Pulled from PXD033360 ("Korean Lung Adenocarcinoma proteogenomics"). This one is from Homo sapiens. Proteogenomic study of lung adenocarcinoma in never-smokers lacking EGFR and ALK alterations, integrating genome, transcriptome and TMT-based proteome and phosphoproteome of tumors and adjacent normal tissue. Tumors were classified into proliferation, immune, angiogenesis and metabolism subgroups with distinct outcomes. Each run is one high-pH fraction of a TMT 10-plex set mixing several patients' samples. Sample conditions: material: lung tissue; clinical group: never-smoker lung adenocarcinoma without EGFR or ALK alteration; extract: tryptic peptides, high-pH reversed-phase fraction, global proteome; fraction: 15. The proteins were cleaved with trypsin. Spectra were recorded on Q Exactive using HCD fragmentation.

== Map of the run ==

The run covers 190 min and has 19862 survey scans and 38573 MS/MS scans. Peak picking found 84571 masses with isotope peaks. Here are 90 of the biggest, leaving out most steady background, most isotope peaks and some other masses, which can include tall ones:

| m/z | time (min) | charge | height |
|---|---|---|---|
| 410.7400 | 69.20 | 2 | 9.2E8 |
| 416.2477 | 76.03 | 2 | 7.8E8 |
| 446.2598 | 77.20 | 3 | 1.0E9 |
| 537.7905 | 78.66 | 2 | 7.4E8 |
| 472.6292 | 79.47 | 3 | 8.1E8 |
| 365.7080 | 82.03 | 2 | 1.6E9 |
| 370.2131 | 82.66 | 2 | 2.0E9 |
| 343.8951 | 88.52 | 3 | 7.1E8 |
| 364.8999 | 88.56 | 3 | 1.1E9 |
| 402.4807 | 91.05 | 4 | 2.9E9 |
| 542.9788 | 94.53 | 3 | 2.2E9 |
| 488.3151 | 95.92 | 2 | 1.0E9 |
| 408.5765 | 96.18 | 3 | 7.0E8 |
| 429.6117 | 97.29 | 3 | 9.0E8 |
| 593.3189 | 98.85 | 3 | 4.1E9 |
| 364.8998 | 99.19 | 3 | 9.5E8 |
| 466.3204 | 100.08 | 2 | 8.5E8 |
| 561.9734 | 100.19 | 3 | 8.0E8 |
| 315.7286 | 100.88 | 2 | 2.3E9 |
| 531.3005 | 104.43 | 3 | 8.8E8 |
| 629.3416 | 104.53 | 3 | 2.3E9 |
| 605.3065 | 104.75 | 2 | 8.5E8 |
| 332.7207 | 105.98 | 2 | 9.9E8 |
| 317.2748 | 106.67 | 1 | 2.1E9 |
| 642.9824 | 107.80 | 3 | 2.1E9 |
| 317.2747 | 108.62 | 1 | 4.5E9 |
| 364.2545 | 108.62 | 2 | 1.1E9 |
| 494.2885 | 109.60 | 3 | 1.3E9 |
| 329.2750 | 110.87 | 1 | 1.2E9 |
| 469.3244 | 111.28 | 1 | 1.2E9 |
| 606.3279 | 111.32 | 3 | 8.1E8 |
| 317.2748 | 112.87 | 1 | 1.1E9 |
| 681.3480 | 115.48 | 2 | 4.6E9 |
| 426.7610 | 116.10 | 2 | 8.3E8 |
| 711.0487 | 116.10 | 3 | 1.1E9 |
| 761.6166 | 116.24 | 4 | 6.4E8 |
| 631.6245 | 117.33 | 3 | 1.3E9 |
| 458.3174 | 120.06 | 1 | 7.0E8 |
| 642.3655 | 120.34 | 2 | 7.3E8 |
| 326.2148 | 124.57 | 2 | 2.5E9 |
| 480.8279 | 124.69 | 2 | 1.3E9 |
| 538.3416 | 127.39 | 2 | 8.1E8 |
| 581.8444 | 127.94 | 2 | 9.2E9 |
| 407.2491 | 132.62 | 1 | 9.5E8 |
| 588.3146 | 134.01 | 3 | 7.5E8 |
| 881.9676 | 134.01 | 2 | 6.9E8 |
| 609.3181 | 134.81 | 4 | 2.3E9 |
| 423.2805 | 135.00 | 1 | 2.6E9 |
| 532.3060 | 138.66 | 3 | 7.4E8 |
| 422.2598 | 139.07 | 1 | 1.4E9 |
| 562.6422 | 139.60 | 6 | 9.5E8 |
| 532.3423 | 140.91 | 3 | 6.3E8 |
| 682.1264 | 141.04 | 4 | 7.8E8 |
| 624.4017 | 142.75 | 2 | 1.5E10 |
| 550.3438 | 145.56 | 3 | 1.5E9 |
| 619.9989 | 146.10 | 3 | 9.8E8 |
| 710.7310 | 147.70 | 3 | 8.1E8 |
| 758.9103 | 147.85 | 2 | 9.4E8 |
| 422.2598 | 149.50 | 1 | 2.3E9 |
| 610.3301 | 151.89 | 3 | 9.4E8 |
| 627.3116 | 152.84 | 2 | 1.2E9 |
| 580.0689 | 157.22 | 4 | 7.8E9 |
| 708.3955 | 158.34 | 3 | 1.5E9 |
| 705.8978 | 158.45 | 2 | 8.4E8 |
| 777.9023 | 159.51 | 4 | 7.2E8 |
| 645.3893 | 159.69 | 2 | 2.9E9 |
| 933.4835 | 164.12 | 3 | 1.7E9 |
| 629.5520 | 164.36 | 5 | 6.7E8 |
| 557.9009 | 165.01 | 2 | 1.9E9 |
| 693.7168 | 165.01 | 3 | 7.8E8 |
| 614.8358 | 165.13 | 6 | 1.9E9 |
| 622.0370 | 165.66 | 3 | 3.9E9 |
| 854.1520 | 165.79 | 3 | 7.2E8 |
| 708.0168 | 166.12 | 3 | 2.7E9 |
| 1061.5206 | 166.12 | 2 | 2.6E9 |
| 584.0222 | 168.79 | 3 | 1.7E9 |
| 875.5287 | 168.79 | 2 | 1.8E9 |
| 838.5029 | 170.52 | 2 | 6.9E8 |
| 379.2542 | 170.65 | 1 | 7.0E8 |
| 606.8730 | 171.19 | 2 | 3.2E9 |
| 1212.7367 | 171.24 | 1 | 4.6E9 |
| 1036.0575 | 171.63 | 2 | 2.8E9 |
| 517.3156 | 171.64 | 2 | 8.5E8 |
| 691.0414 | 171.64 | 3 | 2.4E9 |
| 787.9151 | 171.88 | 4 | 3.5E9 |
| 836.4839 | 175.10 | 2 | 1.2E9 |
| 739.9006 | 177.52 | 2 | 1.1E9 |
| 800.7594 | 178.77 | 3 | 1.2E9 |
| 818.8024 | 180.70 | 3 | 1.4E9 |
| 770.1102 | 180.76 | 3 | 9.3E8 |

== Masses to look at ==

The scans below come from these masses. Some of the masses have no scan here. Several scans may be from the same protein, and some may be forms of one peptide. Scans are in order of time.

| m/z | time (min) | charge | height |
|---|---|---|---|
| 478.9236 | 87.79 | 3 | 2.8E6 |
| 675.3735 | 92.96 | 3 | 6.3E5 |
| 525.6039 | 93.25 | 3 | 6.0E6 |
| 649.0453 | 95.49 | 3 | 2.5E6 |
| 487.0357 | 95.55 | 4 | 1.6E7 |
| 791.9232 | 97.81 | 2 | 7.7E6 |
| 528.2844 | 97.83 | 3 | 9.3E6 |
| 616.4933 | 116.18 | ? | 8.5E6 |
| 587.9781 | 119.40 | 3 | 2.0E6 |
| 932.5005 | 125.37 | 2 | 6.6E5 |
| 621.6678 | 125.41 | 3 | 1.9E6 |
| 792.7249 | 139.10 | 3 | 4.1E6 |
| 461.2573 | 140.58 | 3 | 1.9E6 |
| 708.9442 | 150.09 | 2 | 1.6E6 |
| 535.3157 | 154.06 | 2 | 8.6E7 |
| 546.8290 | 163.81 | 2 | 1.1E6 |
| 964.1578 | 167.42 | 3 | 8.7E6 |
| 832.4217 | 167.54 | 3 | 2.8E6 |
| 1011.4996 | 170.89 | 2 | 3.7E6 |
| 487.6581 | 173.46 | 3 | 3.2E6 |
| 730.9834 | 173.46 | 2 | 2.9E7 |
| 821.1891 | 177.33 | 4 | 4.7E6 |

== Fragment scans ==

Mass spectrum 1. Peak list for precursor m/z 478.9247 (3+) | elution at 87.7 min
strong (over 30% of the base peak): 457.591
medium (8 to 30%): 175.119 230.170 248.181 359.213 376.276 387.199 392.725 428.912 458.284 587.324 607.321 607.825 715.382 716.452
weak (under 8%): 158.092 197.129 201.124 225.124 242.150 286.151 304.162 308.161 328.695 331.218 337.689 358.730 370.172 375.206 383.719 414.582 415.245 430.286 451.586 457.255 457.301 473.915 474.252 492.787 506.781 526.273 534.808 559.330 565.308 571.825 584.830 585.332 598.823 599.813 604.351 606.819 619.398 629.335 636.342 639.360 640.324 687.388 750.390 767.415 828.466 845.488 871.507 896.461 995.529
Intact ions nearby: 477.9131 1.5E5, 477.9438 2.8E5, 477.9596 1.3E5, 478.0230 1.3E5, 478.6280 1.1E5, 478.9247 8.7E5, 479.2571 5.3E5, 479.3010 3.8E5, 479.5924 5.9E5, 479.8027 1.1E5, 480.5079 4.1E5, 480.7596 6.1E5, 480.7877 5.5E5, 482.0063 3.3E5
Best match: [+229.1629]-EVEQLRM[+15.9949]ER
Est. probability: 0.99
Assigned peaks: [(457.591, "precursor-CH4SO+++"), (587.324, "b3+"), (359.213, "b1+"), (175.119, "y1+"), (458.284, "b2+"), (230.170, "whole tag"), (387.199, "y3-CH4SO+"), (715.382, "b4+"), (430.286, "a2+"), (304.162, "y2+"), (331.218, "a1+"), (492.787, "b6++"), (158.092, "y1-NH3+"), (286.151, "y2-H2O+"), (559.330, "a3+"), (828.466, "b5+"), (687.388, "a4+")]

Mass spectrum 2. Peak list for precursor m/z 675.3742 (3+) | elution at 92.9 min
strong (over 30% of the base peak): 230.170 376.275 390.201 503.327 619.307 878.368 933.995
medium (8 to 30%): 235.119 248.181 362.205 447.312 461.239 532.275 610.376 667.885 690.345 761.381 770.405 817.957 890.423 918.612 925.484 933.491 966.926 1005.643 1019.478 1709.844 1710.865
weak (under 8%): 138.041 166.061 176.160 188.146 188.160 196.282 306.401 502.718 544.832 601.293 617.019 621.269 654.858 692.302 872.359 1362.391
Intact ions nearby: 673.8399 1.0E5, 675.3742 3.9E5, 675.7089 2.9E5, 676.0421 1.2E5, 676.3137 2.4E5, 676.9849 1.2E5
Best match: [+229.1629]-C[+57.0215]AASAAEESGAGK[+229.1629]K[+229.1629]
Est. probability: 0.99
Assigned peaks: [(230.170, "whole tag"), (390.201, "b1+"), (376.275, "y1+"), (503.327, "y6++"), (619.307, "b4+"), (690.345, "b5+"), (532.275, "b3+"), (890.423, "b7+"), (761.381, "b6+"), (1005.643, "y6+"), (817.957, "y13++"), (667.885, "y9++"), (918.612, "y5+"), (362.205, "a1+"), (1019.478, "b8+"), (461.239, "b2+"), (601.293, "b4-H2O+")]

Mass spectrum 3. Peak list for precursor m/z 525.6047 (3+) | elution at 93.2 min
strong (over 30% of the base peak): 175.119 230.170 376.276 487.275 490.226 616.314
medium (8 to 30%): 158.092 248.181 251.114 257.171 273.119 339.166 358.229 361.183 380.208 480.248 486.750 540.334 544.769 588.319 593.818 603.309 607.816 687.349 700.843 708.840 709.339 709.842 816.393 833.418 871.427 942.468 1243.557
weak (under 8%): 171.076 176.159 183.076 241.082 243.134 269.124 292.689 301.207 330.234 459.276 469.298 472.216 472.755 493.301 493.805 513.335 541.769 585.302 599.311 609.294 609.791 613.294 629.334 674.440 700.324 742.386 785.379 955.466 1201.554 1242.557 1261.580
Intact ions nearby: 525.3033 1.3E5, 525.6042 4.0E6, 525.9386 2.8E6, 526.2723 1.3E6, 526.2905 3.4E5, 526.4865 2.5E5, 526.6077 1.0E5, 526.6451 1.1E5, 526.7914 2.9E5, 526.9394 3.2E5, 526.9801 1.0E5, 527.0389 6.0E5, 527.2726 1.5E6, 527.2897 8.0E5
Best match: [+229.1629]-QEEAERLEADR
Est. probability: 0.99
Assigned peaks: [(175.119, "y1+"), (230.170, "whole tag"), (616.314, "b3+"), (487.275, "b2+"), (490.226, "y4+"), (700.843, "b10++"), (361.183, "y3+"), (603.309, "y5+"), (358.229, "b1+"), (687.349, "b4+"), (607.816, "b8++"), (480.248, "y8++"), (158.092, "y1-NH3+"), (588.319, "a3+"), (816.393, "b5+"), (544.769, "y9++"), (273.119, "y2-NH3+"), (942.468, "y8-NH3+"), (486.750, "b6++"), (871.427, "y7-NH3+"), (380.208, "y6++"), (459.276, "a2+"), (742.386, "y6-NH3+"), (330.234, "a1+"), (955.466, "b6-NH3+"), (243.134, "LE internal"), (472.216, "y4-H2O+"), (609.791, "y10++ isotope"), (585.302, "y5-H2O+"), (609.294, "y10++")]

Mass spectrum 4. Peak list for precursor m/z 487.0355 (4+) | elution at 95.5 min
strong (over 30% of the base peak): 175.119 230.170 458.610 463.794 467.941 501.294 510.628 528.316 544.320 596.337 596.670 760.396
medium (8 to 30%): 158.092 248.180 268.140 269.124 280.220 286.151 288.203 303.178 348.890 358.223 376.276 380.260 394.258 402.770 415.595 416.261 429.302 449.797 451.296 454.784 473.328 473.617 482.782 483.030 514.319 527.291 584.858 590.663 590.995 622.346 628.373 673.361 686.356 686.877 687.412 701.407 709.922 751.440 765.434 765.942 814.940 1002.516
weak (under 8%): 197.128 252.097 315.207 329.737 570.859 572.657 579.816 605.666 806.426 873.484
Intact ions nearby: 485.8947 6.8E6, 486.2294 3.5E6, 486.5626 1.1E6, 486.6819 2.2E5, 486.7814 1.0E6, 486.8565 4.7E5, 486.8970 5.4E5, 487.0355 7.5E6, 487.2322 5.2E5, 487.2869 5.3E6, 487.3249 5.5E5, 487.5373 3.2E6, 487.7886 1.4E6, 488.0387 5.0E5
Best match: [+229.1629]-K[+229.1629]AERELSEQIQR
Est. probability: 0.99
Assigned peaks: [(175.119, "y1+"), (528.316, "b5-NH3++"), (510.628, "b9+++"), (544.320, "y4+"), (230.170, "whole tag"), (760.396, "y6+"), (463.794, "b4-NH3++"), (467.941, "b8+++"), (416.261, "y3+"), (701.407, "b8++"), (765.942, "b9++ isotope"), (286.151, "y2-NH3+"), (303.178, "y2+"), (765.434, "b9++"), (673.361, "y5+"), (584.858, "b6-NH3++"), (394.258, "b3++"), (628.373, "b7-NH3++"), (158.092, "y1-NH3+"), (527.291, "y4-NH3+"), (358.223, "b5+++"), (483.030, "precursor-NH3++++ isotope"), (1002.516, "y8+"), (482.782, "precursor-NH3++++"), (315.207, "b4+++"), (579.816, "y9++"), (873.484, "y7+"), (329.737, "b2++")]

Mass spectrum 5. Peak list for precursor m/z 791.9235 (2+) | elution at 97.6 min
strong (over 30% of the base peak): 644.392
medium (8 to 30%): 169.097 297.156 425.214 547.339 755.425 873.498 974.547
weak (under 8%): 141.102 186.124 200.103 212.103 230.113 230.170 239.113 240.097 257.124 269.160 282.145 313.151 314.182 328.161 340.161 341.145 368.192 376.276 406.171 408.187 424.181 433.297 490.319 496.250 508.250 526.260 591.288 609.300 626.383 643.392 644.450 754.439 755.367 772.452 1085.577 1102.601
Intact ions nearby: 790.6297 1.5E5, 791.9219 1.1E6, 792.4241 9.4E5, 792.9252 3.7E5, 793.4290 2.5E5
Best match: [+42.0106]-AAPAQQTTQPGGGK[+229.1629]
Est. probability: 0.99
Assigned peaks: [(644.392, "y5+"), (297.156, "PAQ internal"), (425.214, "PAQQ internal"), (873.498, "y7+"), (547.339, "y4+"), (974.547, "y8+"), (169.097, "AP internal"), (755.425, "y6-NH3+"), (230.170, "whole tag"), (490.319, "y3+"), (257.124, "QQ internal"), (609.300, "b6+"), (282.145, "b3+"), (141.102, "AP-CO internal"), (433.297, "y2+"), (376.276, "y1+"), (1102.601, "y9+"), (591.288, "b6-H2O+"), (368.192, "APAQ internal"), (526.260, "PAQQT internal"), (328.161, "AQQ internal"), (772.452, "y6+"), (1085.577, "y9-NH3+"), (200.103, "AQ internal"), (230.113, "QT internal"), (212.103, "PGG internal"), (340.161, "QPGG internal")]

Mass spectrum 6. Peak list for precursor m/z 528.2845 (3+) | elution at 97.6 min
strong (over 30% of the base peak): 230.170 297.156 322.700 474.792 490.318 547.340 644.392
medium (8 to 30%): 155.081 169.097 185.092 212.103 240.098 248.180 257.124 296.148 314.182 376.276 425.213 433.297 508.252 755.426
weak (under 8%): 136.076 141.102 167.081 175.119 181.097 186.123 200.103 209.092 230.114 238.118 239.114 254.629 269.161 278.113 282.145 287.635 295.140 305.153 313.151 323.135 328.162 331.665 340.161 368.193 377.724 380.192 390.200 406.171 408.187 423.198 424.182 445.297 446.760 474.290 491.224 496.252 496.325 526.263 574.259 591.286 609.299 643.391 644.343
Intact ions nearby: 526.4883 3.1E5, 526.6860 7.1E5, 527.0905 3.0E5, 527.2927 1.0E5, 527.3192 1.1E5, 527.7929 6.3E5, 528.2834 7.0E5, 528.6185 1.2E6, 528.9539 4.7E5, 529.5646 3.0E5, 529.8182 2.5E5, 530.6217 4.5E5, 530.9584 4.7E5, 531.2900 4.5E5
Same neutral mass as scan 5, at another charge and at about the same time. The peaks in common include that scan's b3+, b6+, y1+, y2+, y3+, y4+ and y5+.
Best match: [+42.0106]-AAPAQQTTQPGGGK[+229.1629]
Est. probability: 0.99
Assigned peaks: [(644.392, "y5+"), (547.340, "y4+"), (297.156, "PAQ internal"), (490.318, "y3+"), (230.170, "whole tag"), (322.700, "y5++"), (376.276, "y1+"), (433.297, "y2+"), (425.213, "PAQQ internal"), (169.097, "AP internal"), (212.103, "PGG internal"), (185.092, "b2+"), (155.081, "PG internal"), (755.426, "y6-NH3+"), (257.124, "QQ internal"), (230.114, "QT internal"), (141.102, "AP-CO internal"), (609.299, "b6+"), (526.263, "PAQQT internal"), (591.286, "b6-H2O+"), (200.103, "AQ internal"), (167.081, "b2-H2O+"), (282.145, "b3+"), (340.161, "QPGG internal"), (368.193, "APAQ internal"), (328.162, "AQQ internal")]

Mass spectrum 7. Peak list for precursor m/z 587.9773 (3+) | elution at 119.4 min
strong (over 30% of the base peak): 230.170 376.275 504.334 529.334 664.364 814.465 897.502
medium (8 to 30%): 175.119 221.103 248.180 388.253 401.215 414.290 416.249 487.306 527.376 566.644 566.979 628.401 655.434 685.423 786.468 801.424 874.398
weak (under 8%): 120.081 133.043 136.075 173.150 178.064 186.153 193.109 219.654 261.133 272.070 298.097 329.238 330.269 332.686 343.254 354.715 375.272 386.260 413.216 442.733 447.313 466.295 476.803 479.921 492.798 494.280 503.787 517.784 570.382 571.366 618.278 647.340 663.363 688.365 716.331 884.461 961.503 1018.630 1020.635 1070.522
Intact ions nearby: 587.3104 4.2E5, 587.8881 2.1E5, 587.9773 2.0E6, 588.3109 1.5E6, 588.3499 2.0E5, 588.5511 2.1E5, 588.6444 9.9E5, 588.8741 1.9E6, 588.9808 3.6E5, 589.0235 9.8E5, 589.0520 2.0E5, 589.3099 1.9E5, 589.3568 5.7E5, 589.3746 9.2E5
Best match: [+229.1629]-WLVGEM[+15.9949]HC[+57.0215]QK[+229.1629]
Est. probability: 0.99
Assigned peaks: [(230.170, "whole tag"), (664.364, "y3+"), (376.275, "y1+"), (814.465, "b5+"), (504.334, "y2+"), (529.334, "b2+"), (897.502, "b6-CH4SO+"), (628.401, "b3+"), (401.215, "y4++"), (685.423, "b4+"), (416.249, "b1+"), (566.979, "precursor-CH4SO+++ isotope"), (786.468, "a5+"), (566.644, "precursor-CH4SO+++"), (487.306, "y2-NH3+"), (801.424, "y4+"), (388.253, "a1+"), (298.097, "HC[+57.0215] internal"), (961.503, "b6+"), (647.340, "y3-NH3+"), (1070.522, "y7-CH4SO+"), (884.461, "y5-CH4SO+"), (133.043, "imm. C(cam)"), (332.686, "y3++")]

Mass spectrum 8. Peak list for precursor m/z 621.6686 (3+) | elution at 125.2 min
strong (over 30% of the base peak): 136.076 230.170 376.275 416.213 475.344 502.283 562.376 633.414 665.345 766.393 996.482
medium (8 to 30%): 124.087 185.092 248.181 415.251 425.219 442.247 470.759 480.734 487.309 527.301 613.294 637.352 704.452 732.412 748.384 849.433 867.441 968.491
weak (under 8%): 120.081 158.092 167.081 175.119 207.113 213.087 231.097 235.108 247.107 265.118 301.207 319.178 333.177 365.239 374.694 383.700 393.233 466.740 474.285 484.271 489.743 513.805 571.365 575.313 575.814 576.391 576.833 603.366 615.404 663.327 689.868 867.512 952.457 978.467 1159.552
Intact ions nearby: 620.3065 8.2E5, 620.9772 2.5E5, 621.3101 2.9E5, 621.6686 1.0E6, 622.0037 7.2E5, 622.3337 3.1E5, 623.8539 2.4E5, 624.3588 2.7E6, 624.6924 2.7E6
Best match: [+229.1629]-ANSYTTEYAASVK[+229.1629]
Est. probability: 0.99
Assigned peaks: [(376.275, "y1+"), (136.076, "imm. Y"), (996.482, "b7+"), (230.170, "whole tag"), (562.376, "y3+"), (633.414, "y4+"), (502.283, "b3+"), (475.344, "y2+"), (766.393, "b5+"), (665.345, "b4+"), (704.452, "y5+"), (849.433, "b6-H2O+"), (867.441, "b6+"), (415.251, "b2+"), (637.352, "a4+"), (968.491, "a7+"), (748.384, "b5-H2O+"), (207.113, "YA-CO internal"), (301.207, "b1+"), (231.097, "TE internal"), (978.467, "b7-H2O+"), (1159.552, "b8+"), (867.512, "y6+"), (484.271, "b3-H2O+"), (235.108, "YA internal"), (247.107, "YT-H2O internal"), (265.118, "YT internal"), (474.285, "a3+"), (213.087, "TE-H2O internal"), (615.404, "y4-H2O+")]

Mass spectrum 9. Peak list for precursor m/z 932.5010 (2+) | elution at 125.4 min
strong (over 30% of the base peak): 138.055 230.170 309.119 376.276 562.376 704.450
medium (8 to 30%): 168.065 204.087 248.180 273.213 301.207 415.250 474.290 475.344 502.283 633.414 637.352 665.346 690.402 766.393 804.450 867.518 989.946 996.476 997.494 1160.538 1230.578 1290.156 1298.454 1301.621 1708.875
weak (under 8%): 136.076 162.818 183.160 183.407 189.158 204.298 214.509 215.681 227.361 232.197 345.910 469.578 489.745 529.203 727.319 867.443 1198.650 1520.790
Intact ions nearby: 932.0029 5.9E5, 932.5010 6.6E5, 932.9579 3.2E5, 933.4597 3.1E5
Best match: [+229.1629]-ANSYTTEYAASVK[+229.1629] via the M+1 peak
Est. probability: 0.99
Assigned peaks: [(230.170, "whole tag"), (376.276, "y1+"), (562.376, "y3+"), (704.450, "y5+"), (301.207, "b1+"), (1230.578, "b9+"), (665.346, "b4+"), (502.283, "b3+"), (996.476, "b7+"), (273.213, "a1+"), (475.344, "y2+"), (766.393, "b5+"), (415.250, "b2+"), (633.414, "y4+"), (1301.621, "b10+"), (474.290, "a3+"), (637.352, "a4+"), (867.518, "y6+"), (1198.650, "y9+"), (867.443, "b6+"), (136.076, "imm. Y")]

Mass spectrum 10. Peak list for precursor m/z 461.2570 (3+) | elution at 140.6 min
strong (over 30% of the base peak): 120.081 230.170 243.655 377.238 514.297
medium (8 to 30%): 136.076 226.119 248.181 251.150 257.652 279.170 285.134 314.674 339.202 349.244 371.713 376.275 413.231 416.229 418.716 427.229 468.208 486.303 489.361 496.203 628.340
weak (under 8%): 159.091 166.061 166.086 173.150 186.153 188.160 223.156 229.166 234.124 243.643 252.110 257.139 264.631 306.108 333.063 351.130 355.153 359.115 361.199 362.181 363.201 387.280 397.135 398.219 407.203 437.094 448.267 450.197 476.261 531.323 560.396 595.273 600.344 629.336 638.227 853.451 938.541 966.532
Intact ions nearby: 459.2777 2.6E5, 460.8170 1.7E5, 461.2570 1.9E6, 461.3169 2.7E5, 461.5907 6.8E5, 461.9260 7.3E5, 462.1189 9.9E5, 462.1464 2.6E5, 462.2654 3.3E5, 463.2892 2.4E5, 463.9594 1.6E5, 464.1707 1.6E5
Best match: [+229.1629]-FHNPQIHFL
Est. probability: 0.99
Assigned peaks: [(230.170, "whole tag"), (120.081, "imm. F"), (377.238, "b1+"), (514.297, "b2+"), (628.340, "b3+"), (349.244, "a1+"), (314.674, "b3++"), (226.119, "PQ internal"), (486.303, "a2+"), (427.229, "b5++"), (418.716, "b5-NH3++"), (251.150, "IH internal"), (285.134, "HF internal"), (257.652, "b2++"), (339.202, "PQI internal"), (416.229, "y3+"), (279.170, "y2+"), (476.261, "PQIH internal"), (398.219, "y3-H2O+"), (257.139, "HF-CO internal"), (363.201, "b4++"), (853.451, "b5+"), (223.156, "IH-CO internal"), (600.344, "a3+"), (966.532, "b6+"), (938.541, "a6+"), (252.110, "HN internal")]

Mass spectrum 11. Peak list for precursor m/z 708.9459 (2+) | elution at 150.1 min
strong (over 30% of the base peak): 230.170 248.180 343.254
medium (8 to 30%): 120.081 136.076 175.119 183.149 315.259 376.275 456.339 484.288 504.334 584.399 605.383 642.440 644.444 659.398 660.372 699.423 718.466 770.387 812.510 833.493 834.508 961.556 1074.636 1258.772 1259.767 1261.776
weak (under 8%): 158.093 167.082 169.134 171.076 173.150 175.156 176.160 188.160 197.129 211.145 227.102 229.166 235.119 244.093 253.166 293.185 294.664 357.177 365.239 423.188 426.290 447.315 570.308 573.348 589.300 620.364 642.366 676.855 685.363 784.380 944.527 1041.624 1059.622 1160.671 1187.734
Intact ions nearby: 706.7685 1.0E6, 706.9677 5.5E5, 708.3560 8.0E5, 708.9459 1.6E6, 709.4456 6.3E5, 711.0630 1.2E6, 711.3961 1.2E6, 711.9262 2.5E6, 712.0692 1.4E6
Best match: [+229.1629]-LIQDITQK[+229.1629]
Est. probability: 0.99
Assigned peaks: [(230.170, "whole tag"), (343.254, "b1+"), (699.423, "b4+"), (376.275, "y1+"), (718.466, "y4+"), (456.339, "b2+"), (605.383, "y3+"), (315.259, "a1+"), (833.493, "y5+"), (504.334, "y2+"), (1074.636, "y7+"), (584.399, "b3+"), (961.556, "y6+"), (812.510, "b5+"), (357.177, "IQD internal"), (944.527, "y6-NH3+"), (1041.624, "b7+")]

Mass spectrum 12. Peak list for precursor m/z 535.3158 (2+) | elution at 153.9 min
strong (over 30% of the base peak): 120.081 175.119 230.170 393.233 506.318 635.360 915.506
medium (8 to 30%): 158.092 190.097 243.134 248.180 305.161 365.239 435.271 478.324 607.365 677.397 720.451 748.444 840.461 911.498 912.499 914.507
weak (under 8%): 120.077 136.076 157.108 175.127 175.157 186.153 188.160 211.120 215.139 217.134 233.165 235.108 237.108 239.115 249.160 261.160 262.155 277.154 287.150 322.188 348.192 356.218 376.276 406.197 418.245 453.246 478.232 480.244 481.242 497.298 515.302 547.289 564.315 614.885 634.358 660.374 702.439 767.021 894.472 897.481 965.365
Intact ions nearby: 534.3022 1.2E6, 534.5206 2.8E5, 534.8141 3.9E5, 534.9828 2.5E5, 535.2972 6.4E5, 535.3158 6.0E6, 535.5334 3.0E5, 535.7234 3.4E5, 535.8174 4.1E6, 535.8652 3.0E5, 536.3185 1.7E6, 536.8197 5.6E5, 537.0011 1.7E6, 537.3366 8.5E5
Best match: unassigned

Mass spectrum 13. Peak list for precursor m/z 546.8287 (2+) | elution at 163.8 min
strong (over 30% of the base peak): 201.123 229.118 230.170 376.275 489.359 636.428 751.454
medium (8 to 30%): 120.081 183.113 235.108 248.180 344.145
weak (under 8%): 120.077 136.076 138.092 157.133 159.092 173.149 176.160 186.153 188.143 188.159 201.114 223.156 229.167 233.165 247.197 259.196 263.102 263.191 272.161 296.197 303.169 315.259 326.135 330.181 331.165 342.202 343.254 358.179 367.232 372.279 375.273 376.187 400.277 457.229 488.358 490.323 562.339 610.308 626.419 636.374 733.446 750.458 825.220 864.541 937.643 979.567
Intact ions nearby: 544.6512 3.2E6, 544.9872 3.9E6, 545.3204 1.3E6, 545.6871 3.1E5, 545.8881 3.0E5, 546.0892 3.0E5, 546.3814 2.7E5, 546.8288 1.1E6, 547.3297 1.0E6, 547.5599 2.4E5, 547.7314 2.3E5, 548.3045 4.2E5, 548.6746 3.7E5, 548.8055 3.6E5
Best match: LDLDFLK[+229.1629]
Est. probability: 0.99
Assigned peaks: [(376.275, "y1+"), (489.359, "y2+"), (636.428, "y3+"), (230.170, "whole tag"), (229.118, "b2+"), (201.123, "a2+"), (751.454, "y4+"), (120.081, "imm. F"), (344.145, "DLD internal"), (235.108, "DF-CO internal"), (263.102, "DF internal"), (864.541, "y5+"), (376.187, "LDF internal"), (979.567, "y6+"), (457.229, "b4+"), (733.446, "y4-H2O+"), (342.202, "b3+")]

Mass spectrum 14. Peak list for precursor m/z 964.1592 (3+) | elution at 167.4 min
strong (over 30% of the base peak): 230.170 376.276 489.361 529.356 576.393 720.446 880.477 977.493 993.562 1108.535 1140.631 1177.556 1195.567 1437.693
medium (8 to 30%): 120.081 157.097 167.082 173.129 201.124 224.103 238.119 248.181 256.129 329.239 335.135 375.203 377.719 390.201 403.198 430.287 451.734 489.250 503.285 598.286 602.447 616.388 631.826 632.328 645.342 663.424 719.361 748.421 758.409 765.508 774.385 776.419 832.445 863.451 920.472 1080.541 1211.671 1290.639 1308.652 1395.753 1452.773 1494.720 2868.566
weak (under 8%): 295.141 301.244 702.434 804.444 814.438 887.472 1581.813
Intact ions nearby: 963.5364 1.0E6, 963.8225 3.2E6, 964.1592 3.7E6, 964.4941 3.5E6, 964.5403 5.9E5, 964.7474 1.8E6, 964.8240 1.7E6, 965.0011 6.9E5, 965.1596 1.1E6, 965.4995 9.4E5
Best match: [+229.1629]-VTVSC[+57.0215]SGGMSLEGPSAFLC[+57.0215]GSSLK[+229.1629] via the M+1 peak
Est. probability: 0.99
Assigned peaks: [(376.276, "y1+"), (880.477, "y6+"), (977.493, "b8+"), (720.446, "y5+"), (230.170, "whole tag"), (489.361, "y2+"), (993.562, "y7+"), (1108.535, "b9+"), (1195.567, "b10+"), (529.356, "b3+"), (576.393, "y3+"), (1437.693, "b12+"), (1140.631, "y8+"), (1177.556, "b10-H2O+"), (430.287, "b2+"), (776.419, "b5+"), (616.388, "b4+"), (863.451, "b6+"), (663.424, "y4+"), (1494.720, "b13+"), (329.239, "b1+"), (920.472, "b7+"), (1395.753, "y11+"), (1308.652, "b11+"), (1452.773, "y12+"), (256.129, "PSA internal"), (201.124, "TV internal"), (173.129, "TV-CO internal"), (238.119, "PSA-H2O internal"), (1080.541, "a9+"), (120.081, "imm. F"), (1290.639, "b11-H2O+"), (758.409, "b5-H2O+"), (748.421, "a5+"), (403.198, "PSAF internal"), (1211.671, "y9+"), (301.244, "a1+"), (702.434, "y5-H2O+"), (1581.813, "y13+")]

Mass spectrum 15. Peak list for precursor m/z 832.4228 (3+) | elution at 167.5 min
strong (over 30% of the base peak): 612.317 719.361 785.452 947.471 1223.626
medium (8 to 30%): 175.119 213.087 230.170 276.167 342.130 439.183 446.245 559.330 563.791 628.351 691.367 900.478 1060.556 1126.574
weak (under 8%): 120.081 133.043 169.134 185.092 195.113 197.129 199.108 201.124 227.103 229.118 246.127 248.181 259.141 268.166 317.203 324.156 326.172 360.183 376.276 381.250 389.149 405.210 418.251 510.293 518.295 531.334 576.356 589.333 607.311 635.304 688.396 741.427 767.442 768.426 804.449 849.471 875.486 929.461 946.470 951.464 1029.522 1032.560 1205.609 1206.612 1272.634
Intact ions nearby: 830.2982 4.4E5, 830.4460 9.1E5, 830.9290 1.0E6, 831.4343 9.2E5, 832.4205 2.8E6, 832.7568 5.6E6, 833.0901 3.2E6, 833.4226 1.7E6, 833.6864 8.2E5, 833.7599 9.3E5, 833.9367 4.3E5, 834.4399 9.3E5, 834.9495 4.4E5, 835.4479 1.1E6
Best match: [+229.1629]-SELC[+57.0215]LDLPDPPEDPVALETR
Est. probability: 0.99
Assigned peaks: [(947.471, "b6+"), (785.452, "y7+"), (612.317, "y11++"), (1223.626, "y11+"), (719.361, "b4+"), (439.183, "DPPE internal"), (446.245, "b2+"), (559.330, "b3+"), (1126.574, "y10+"), (276.167, "y2+"), (230.170, "whole tag"), (213.087, "PD internal"), (342.130, "PED internal"), (1060.556, "b7+"), (900.478, "y8+"), (691.367, "a4+"), (563.791, "y10++"), (175.119, "y1+"), (1029.522, "y9+"), (1272.634, "b9+"), (185.092, "PD-CO internal"), (589.333, "y5+"), (418.251, "a2+"), (317.203, "b1+"), (133.043, "imm. C(cam)"), (227.103, "PE internal"), (268.166, "PVA internal"), (199.108, "PE-CO internal"), (324.156, "PPE internal"), (405.210, "y3+"), (229.118, "LD internal"), (195.113, "PP internal"), (531.334, "a3+"), (389.149, "C[+57.0215]LD internal"), (518.295, "y4+"), (768.426, "y7-NH3+"), (688.396, "y6+"), (1032.560, "a7+"), (169.134, "PV-CO internal"), (259.141, "y2-NH3+"), (197.129, "PV internal"), (1206.612, "y11-NH3+"), (201.124, "LD-CO internal"), (510.293, "PVALE internal"), (635.304, "PPEDPV internal"), (326.172, "DLP internal"), (767.442, "y7-H2O+"), (381.250, "PVAL internal"), (929.461, "b6-H2O+"), (1205.609, "y11-H2O+")]

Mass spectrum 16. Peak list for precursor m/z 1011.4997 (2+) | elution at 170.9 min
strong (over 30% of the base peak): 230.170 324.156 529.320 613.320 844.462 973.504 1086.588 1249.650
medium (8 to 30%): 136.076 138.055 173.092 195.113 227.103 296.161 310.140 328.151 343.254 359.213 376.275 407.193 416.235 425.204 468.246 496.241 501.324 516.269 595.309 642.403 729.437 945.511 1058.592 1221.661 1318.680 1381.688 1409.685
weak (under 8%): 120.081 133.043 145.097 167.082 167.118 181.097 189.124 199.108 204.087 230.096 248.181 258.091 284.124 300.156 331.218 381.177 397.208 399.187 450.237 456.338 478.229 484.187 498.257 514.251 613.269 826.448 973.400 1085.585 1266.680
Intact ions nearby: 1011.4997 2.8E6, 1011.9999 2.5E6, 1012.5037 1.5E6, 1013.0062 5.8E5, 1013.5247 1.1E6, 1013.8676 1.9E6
Best match: [+229.1629]-EGILSDEIYC[+57.0215]PPETAV
Est. probability: 0.99
Assigned peaks: [(973.504, "b7+"), (613.320, "y6+"), (844.462, "b6+"), (1086.588, "b8+"), (529.320, "b3+"), (230.170, "whole tag"), (1249.650, "b9+"), (324.156, "PPE internal"), (642.403, "b4+"), (227.103, "PE internal"), (425.204, "PPET internal"), (501.324, "a3+"), (1381.688, "a10+"), (1409.685, "b10+"), (195.113, "PP internal"), (328.151, "PET internal"), (416.235, "b2+"), (945.511, "a7+"), (359.213, "b1+"), (729.437, "b5+"), (516.269, "y5+"), (310.140, "PET-H2O internal"), (1221.661, "a9+"), (136.076, "imm. Y"), (1058.592, "a8+"), (595.309, "y6-H2O+"), (496.241, "PPETA internal"), (173.092, "TA internal"), (199.108, "PE-CO internal"), (498.257, "y5-H2O+"), (145.097, "TA-CO internal"), (399.187, "PETA internal"), (826.448, "b6-H2O+"), (133.043, "imm. C(cam)"), (230.096, "C[+57.0215]P-CO internal"), (331.218, "a1+"), (484.187, "C[+57.0215]PPE internal"), (189.124, "y2+"), (167.118, "PP-CO internal"), (258.091, "C[+57.0215]P internal")]

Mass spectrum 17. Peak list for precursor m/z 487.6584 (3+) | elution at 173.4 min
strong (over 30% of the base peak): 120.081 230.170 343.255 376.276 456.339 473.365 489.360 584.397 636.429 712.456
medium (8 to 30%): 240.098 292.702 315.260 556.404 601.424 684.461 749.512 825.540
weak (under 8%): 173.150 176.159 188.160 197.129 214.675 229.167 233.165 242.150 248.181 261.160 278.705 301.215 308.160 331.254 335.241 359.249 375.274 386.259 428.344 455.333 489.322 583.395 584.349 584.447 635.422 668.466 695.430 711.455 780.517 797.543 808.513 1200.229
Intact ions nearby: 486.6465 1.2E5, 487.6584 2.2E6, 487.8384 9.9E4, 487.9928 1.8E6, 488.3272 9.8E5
Best match: [+229.1629]-LLQQLFLK[+229.1629]
Est. probability: 0.99
Assigned peaks: [(456.339, "b2+"), (489.360, "y2+"), (376.276, "y1+"), (584.397, "b3+"), (636.429, "y3+"), (343.255, "b1+"), (712.456, "b4+"), (230.170, "whole tag"), (120.081, "imm. F"), (684.461, "a4+"), (556.404, "a3+"), (315.260, "a1+"), (825.540, "b5+"), (749.512, "y4+"), (428.344, "a2+"), (233.165, "LF-CO internal"), (695.430, "b4-NH3+"), (797.543, "a5+"), (808.513, "b5-NH3+"), (359.249, "y1-NH3+"), (261.160, "LF internal"), (242.150, "LQ internal")]

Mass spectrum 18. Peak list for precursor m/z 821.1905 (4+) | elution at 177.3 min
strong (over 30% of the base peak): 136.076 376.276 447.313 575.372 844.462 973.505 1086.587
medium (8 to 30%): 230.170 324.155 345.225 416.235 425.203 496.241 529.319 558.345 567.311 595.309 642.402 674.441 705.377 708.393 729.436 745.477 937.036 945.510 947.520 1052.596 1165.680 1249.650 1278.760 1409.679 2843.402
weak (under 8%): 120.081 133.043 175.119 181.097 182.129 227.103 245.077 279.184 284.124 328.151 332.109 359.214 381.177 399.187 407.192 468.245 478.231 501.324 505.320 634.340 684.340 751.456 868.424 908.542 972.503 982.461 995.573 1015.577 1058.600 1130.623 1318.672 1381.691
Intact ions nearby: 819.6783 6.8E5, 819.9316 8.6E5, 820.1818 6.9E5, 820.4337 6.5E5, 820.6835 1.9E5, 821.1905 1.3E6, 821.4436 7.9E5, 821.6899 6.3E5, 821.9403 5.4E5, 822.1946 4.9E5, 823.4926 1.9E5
Against scan 16, this peptide measures about 1259.75 Da heavier. Recurring here: that scan's b3+, b4+, b5+, b6+, b7+, b8+, b9+ and b10+.
Best match: [+229.1629]-EGILSDEIYC[+57.0215]PPETAVLLGSYAVQAK[+229.1629]
Est. probability: 0.99
Assigned peaks: [(973.505, "b7+"), (376.276, "y1+"), (136.076, "imm. Y"), (447.313, "y2+"), (1086.587, "b8+"), (844.462, "b6+"), (575.372, "y3+"), (674.441, "y4+"), (529.319, "b3+"), (1052.596, "y8+"), (642.402, "b4+"), (595.309, "PPETAV internal"), (745.477, "y5+"), (230.170, "whole tag"), (1249.650, "b9+"), (1409.679, "b10+"), (324.155, "PPE internal"), (1165.680, "y9+"), (496.241, "PPETA internal"), (945.510, "a7+"), (558.345, "y3-NH3+"), (729.436, "b5+"), (937.036, "y16++"), (1278.760, "y10+"), (425.203, "PPET internal"), (416.235, "b2+"), (908.542, "y6+"), (133.043, "imm. C(cam)"), (1058.600, "a8+"), (245.077, "DE internal"), (359.214, "b1+"), (227.103, "PE internal"), (501.324, "a3+"), (399.187, "PETA internal"), (995.573, "y7+"), (328.151, "PET internal"), (1381.691, "a10+"), (332.109, "SDE internal")]

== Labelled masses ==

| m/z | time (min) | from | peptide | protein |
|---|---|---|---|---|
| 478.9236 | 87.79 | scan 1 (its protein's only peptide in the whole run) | [+229.1629]-EVEQLRM[+15.9949]ER | FXR1 (rests on one peptide) |
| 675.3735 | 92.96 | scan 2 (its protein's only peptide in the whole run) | [+229.1629]-C[+57.0215]AASAAEESGAGK[+229.1629]K[+229.1629] | SHB (rests on one peptide) |
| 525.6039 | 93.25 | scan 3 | [+229.1629]-QEEAERLEADR | EZR |
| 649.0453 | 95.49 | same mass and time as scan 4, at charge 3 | [+229.1629]-K[+229.1629]AERELSEQIQR | EZR |
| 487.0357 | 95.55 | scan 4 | [+229.1629]-K[+229.1629]AERELSEQIQR | EZR |
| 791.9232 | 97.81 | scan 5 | [+42.0106]-AAPAQQTTQPGGGK[+229.1629] | THUMPD1 |
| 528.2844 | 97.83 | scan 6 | [+42.0106]-AAPAQQTTQPGGGK[+229.1629] | THUMPD1 |
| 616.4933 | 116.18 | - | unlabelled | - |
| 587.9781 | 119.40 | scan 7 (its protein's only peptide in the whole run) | [+229.1629]-WLVGEM[+15.9949]HC[+57.0215]QK[+229.1629] | C7 (rests on one peptide) |
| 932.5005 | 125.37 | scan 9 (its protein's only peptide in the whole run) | [+229.1629]-ANSYTTEYAASVK[+229.1629] via the M+1 peak | IGHV3-72 (rests on one peptide) |
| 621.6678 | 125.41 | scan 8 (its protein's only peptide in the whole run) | [+229.1629]-ANSYTTEYAASVK[+229.1629] | IGHV3-72 (rests on one peptide) |
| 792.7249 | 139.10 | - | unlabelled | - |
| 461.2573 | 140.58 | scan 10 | [+229.1629]-FHNPQIHFL | CDH1 |
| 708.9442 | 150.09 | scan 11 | [+229.1629]-LIQDITQK[+229.1629] | EZR |
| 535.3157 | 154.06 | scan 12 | unlabelled | - |
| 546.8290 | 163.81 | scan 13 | LDLDFLK[+229.1629] | KANK2 (or a close relative) |
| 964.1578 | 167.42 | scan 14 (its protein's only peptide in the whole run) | [+229.1629]-VTVSC[+57.0215]SGGMSLEGPSAFLC[+57.0215]GSSLK[+229.1629] via the M+1 peak | C7 (rests on one peptide) |
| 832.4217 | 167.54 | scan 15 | [+229.1629]-SELC[+57.0215]LDLPDPPEDPVALETR | KANK2 |
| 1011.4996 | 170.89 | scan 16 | [+229.1629]-EGILSDEIYC[+57.0215]PPETAV | EZR |
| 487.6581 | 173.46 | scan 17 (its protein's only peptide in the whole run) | [+229.1629]-LLQQLFLK[+229.1629] | BCCIP (rests on one peptide) |
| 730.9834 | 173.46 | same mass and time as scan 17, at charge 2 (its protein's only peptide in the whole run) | [+229.1629]-LLQQLFLK[+229.1629] | BCCIP (rests on one peptide) |
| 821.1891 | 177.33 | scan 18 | [+229.1629]-EGILSDEIYC[+57.0215]PPETAVLLGSYAVQAK[+229.1629] | EZR |

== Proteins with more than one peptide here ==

- Scans 3, 4, 11, 16 and 18: 5 peptides of Ezrin (EZR, P15311). These scans cover residues 93-100, 108-133, 360-371 and 383-393 of its 586 residues.
- Scans 7 and 14: 2 peptides of Complement component C7 (C7, P10643). These scans cover residues 619-628 and 655-678 of its 843 residues.
- Scans 13 and 15: 2 peptides of KN motif and ankyrin repeat domain-containing protein 2 (KANK2, Q63ZY3). These scans cover residues 42-48 and 246-265 of its 851 residues. 1 of the peptides could also come from a close relative.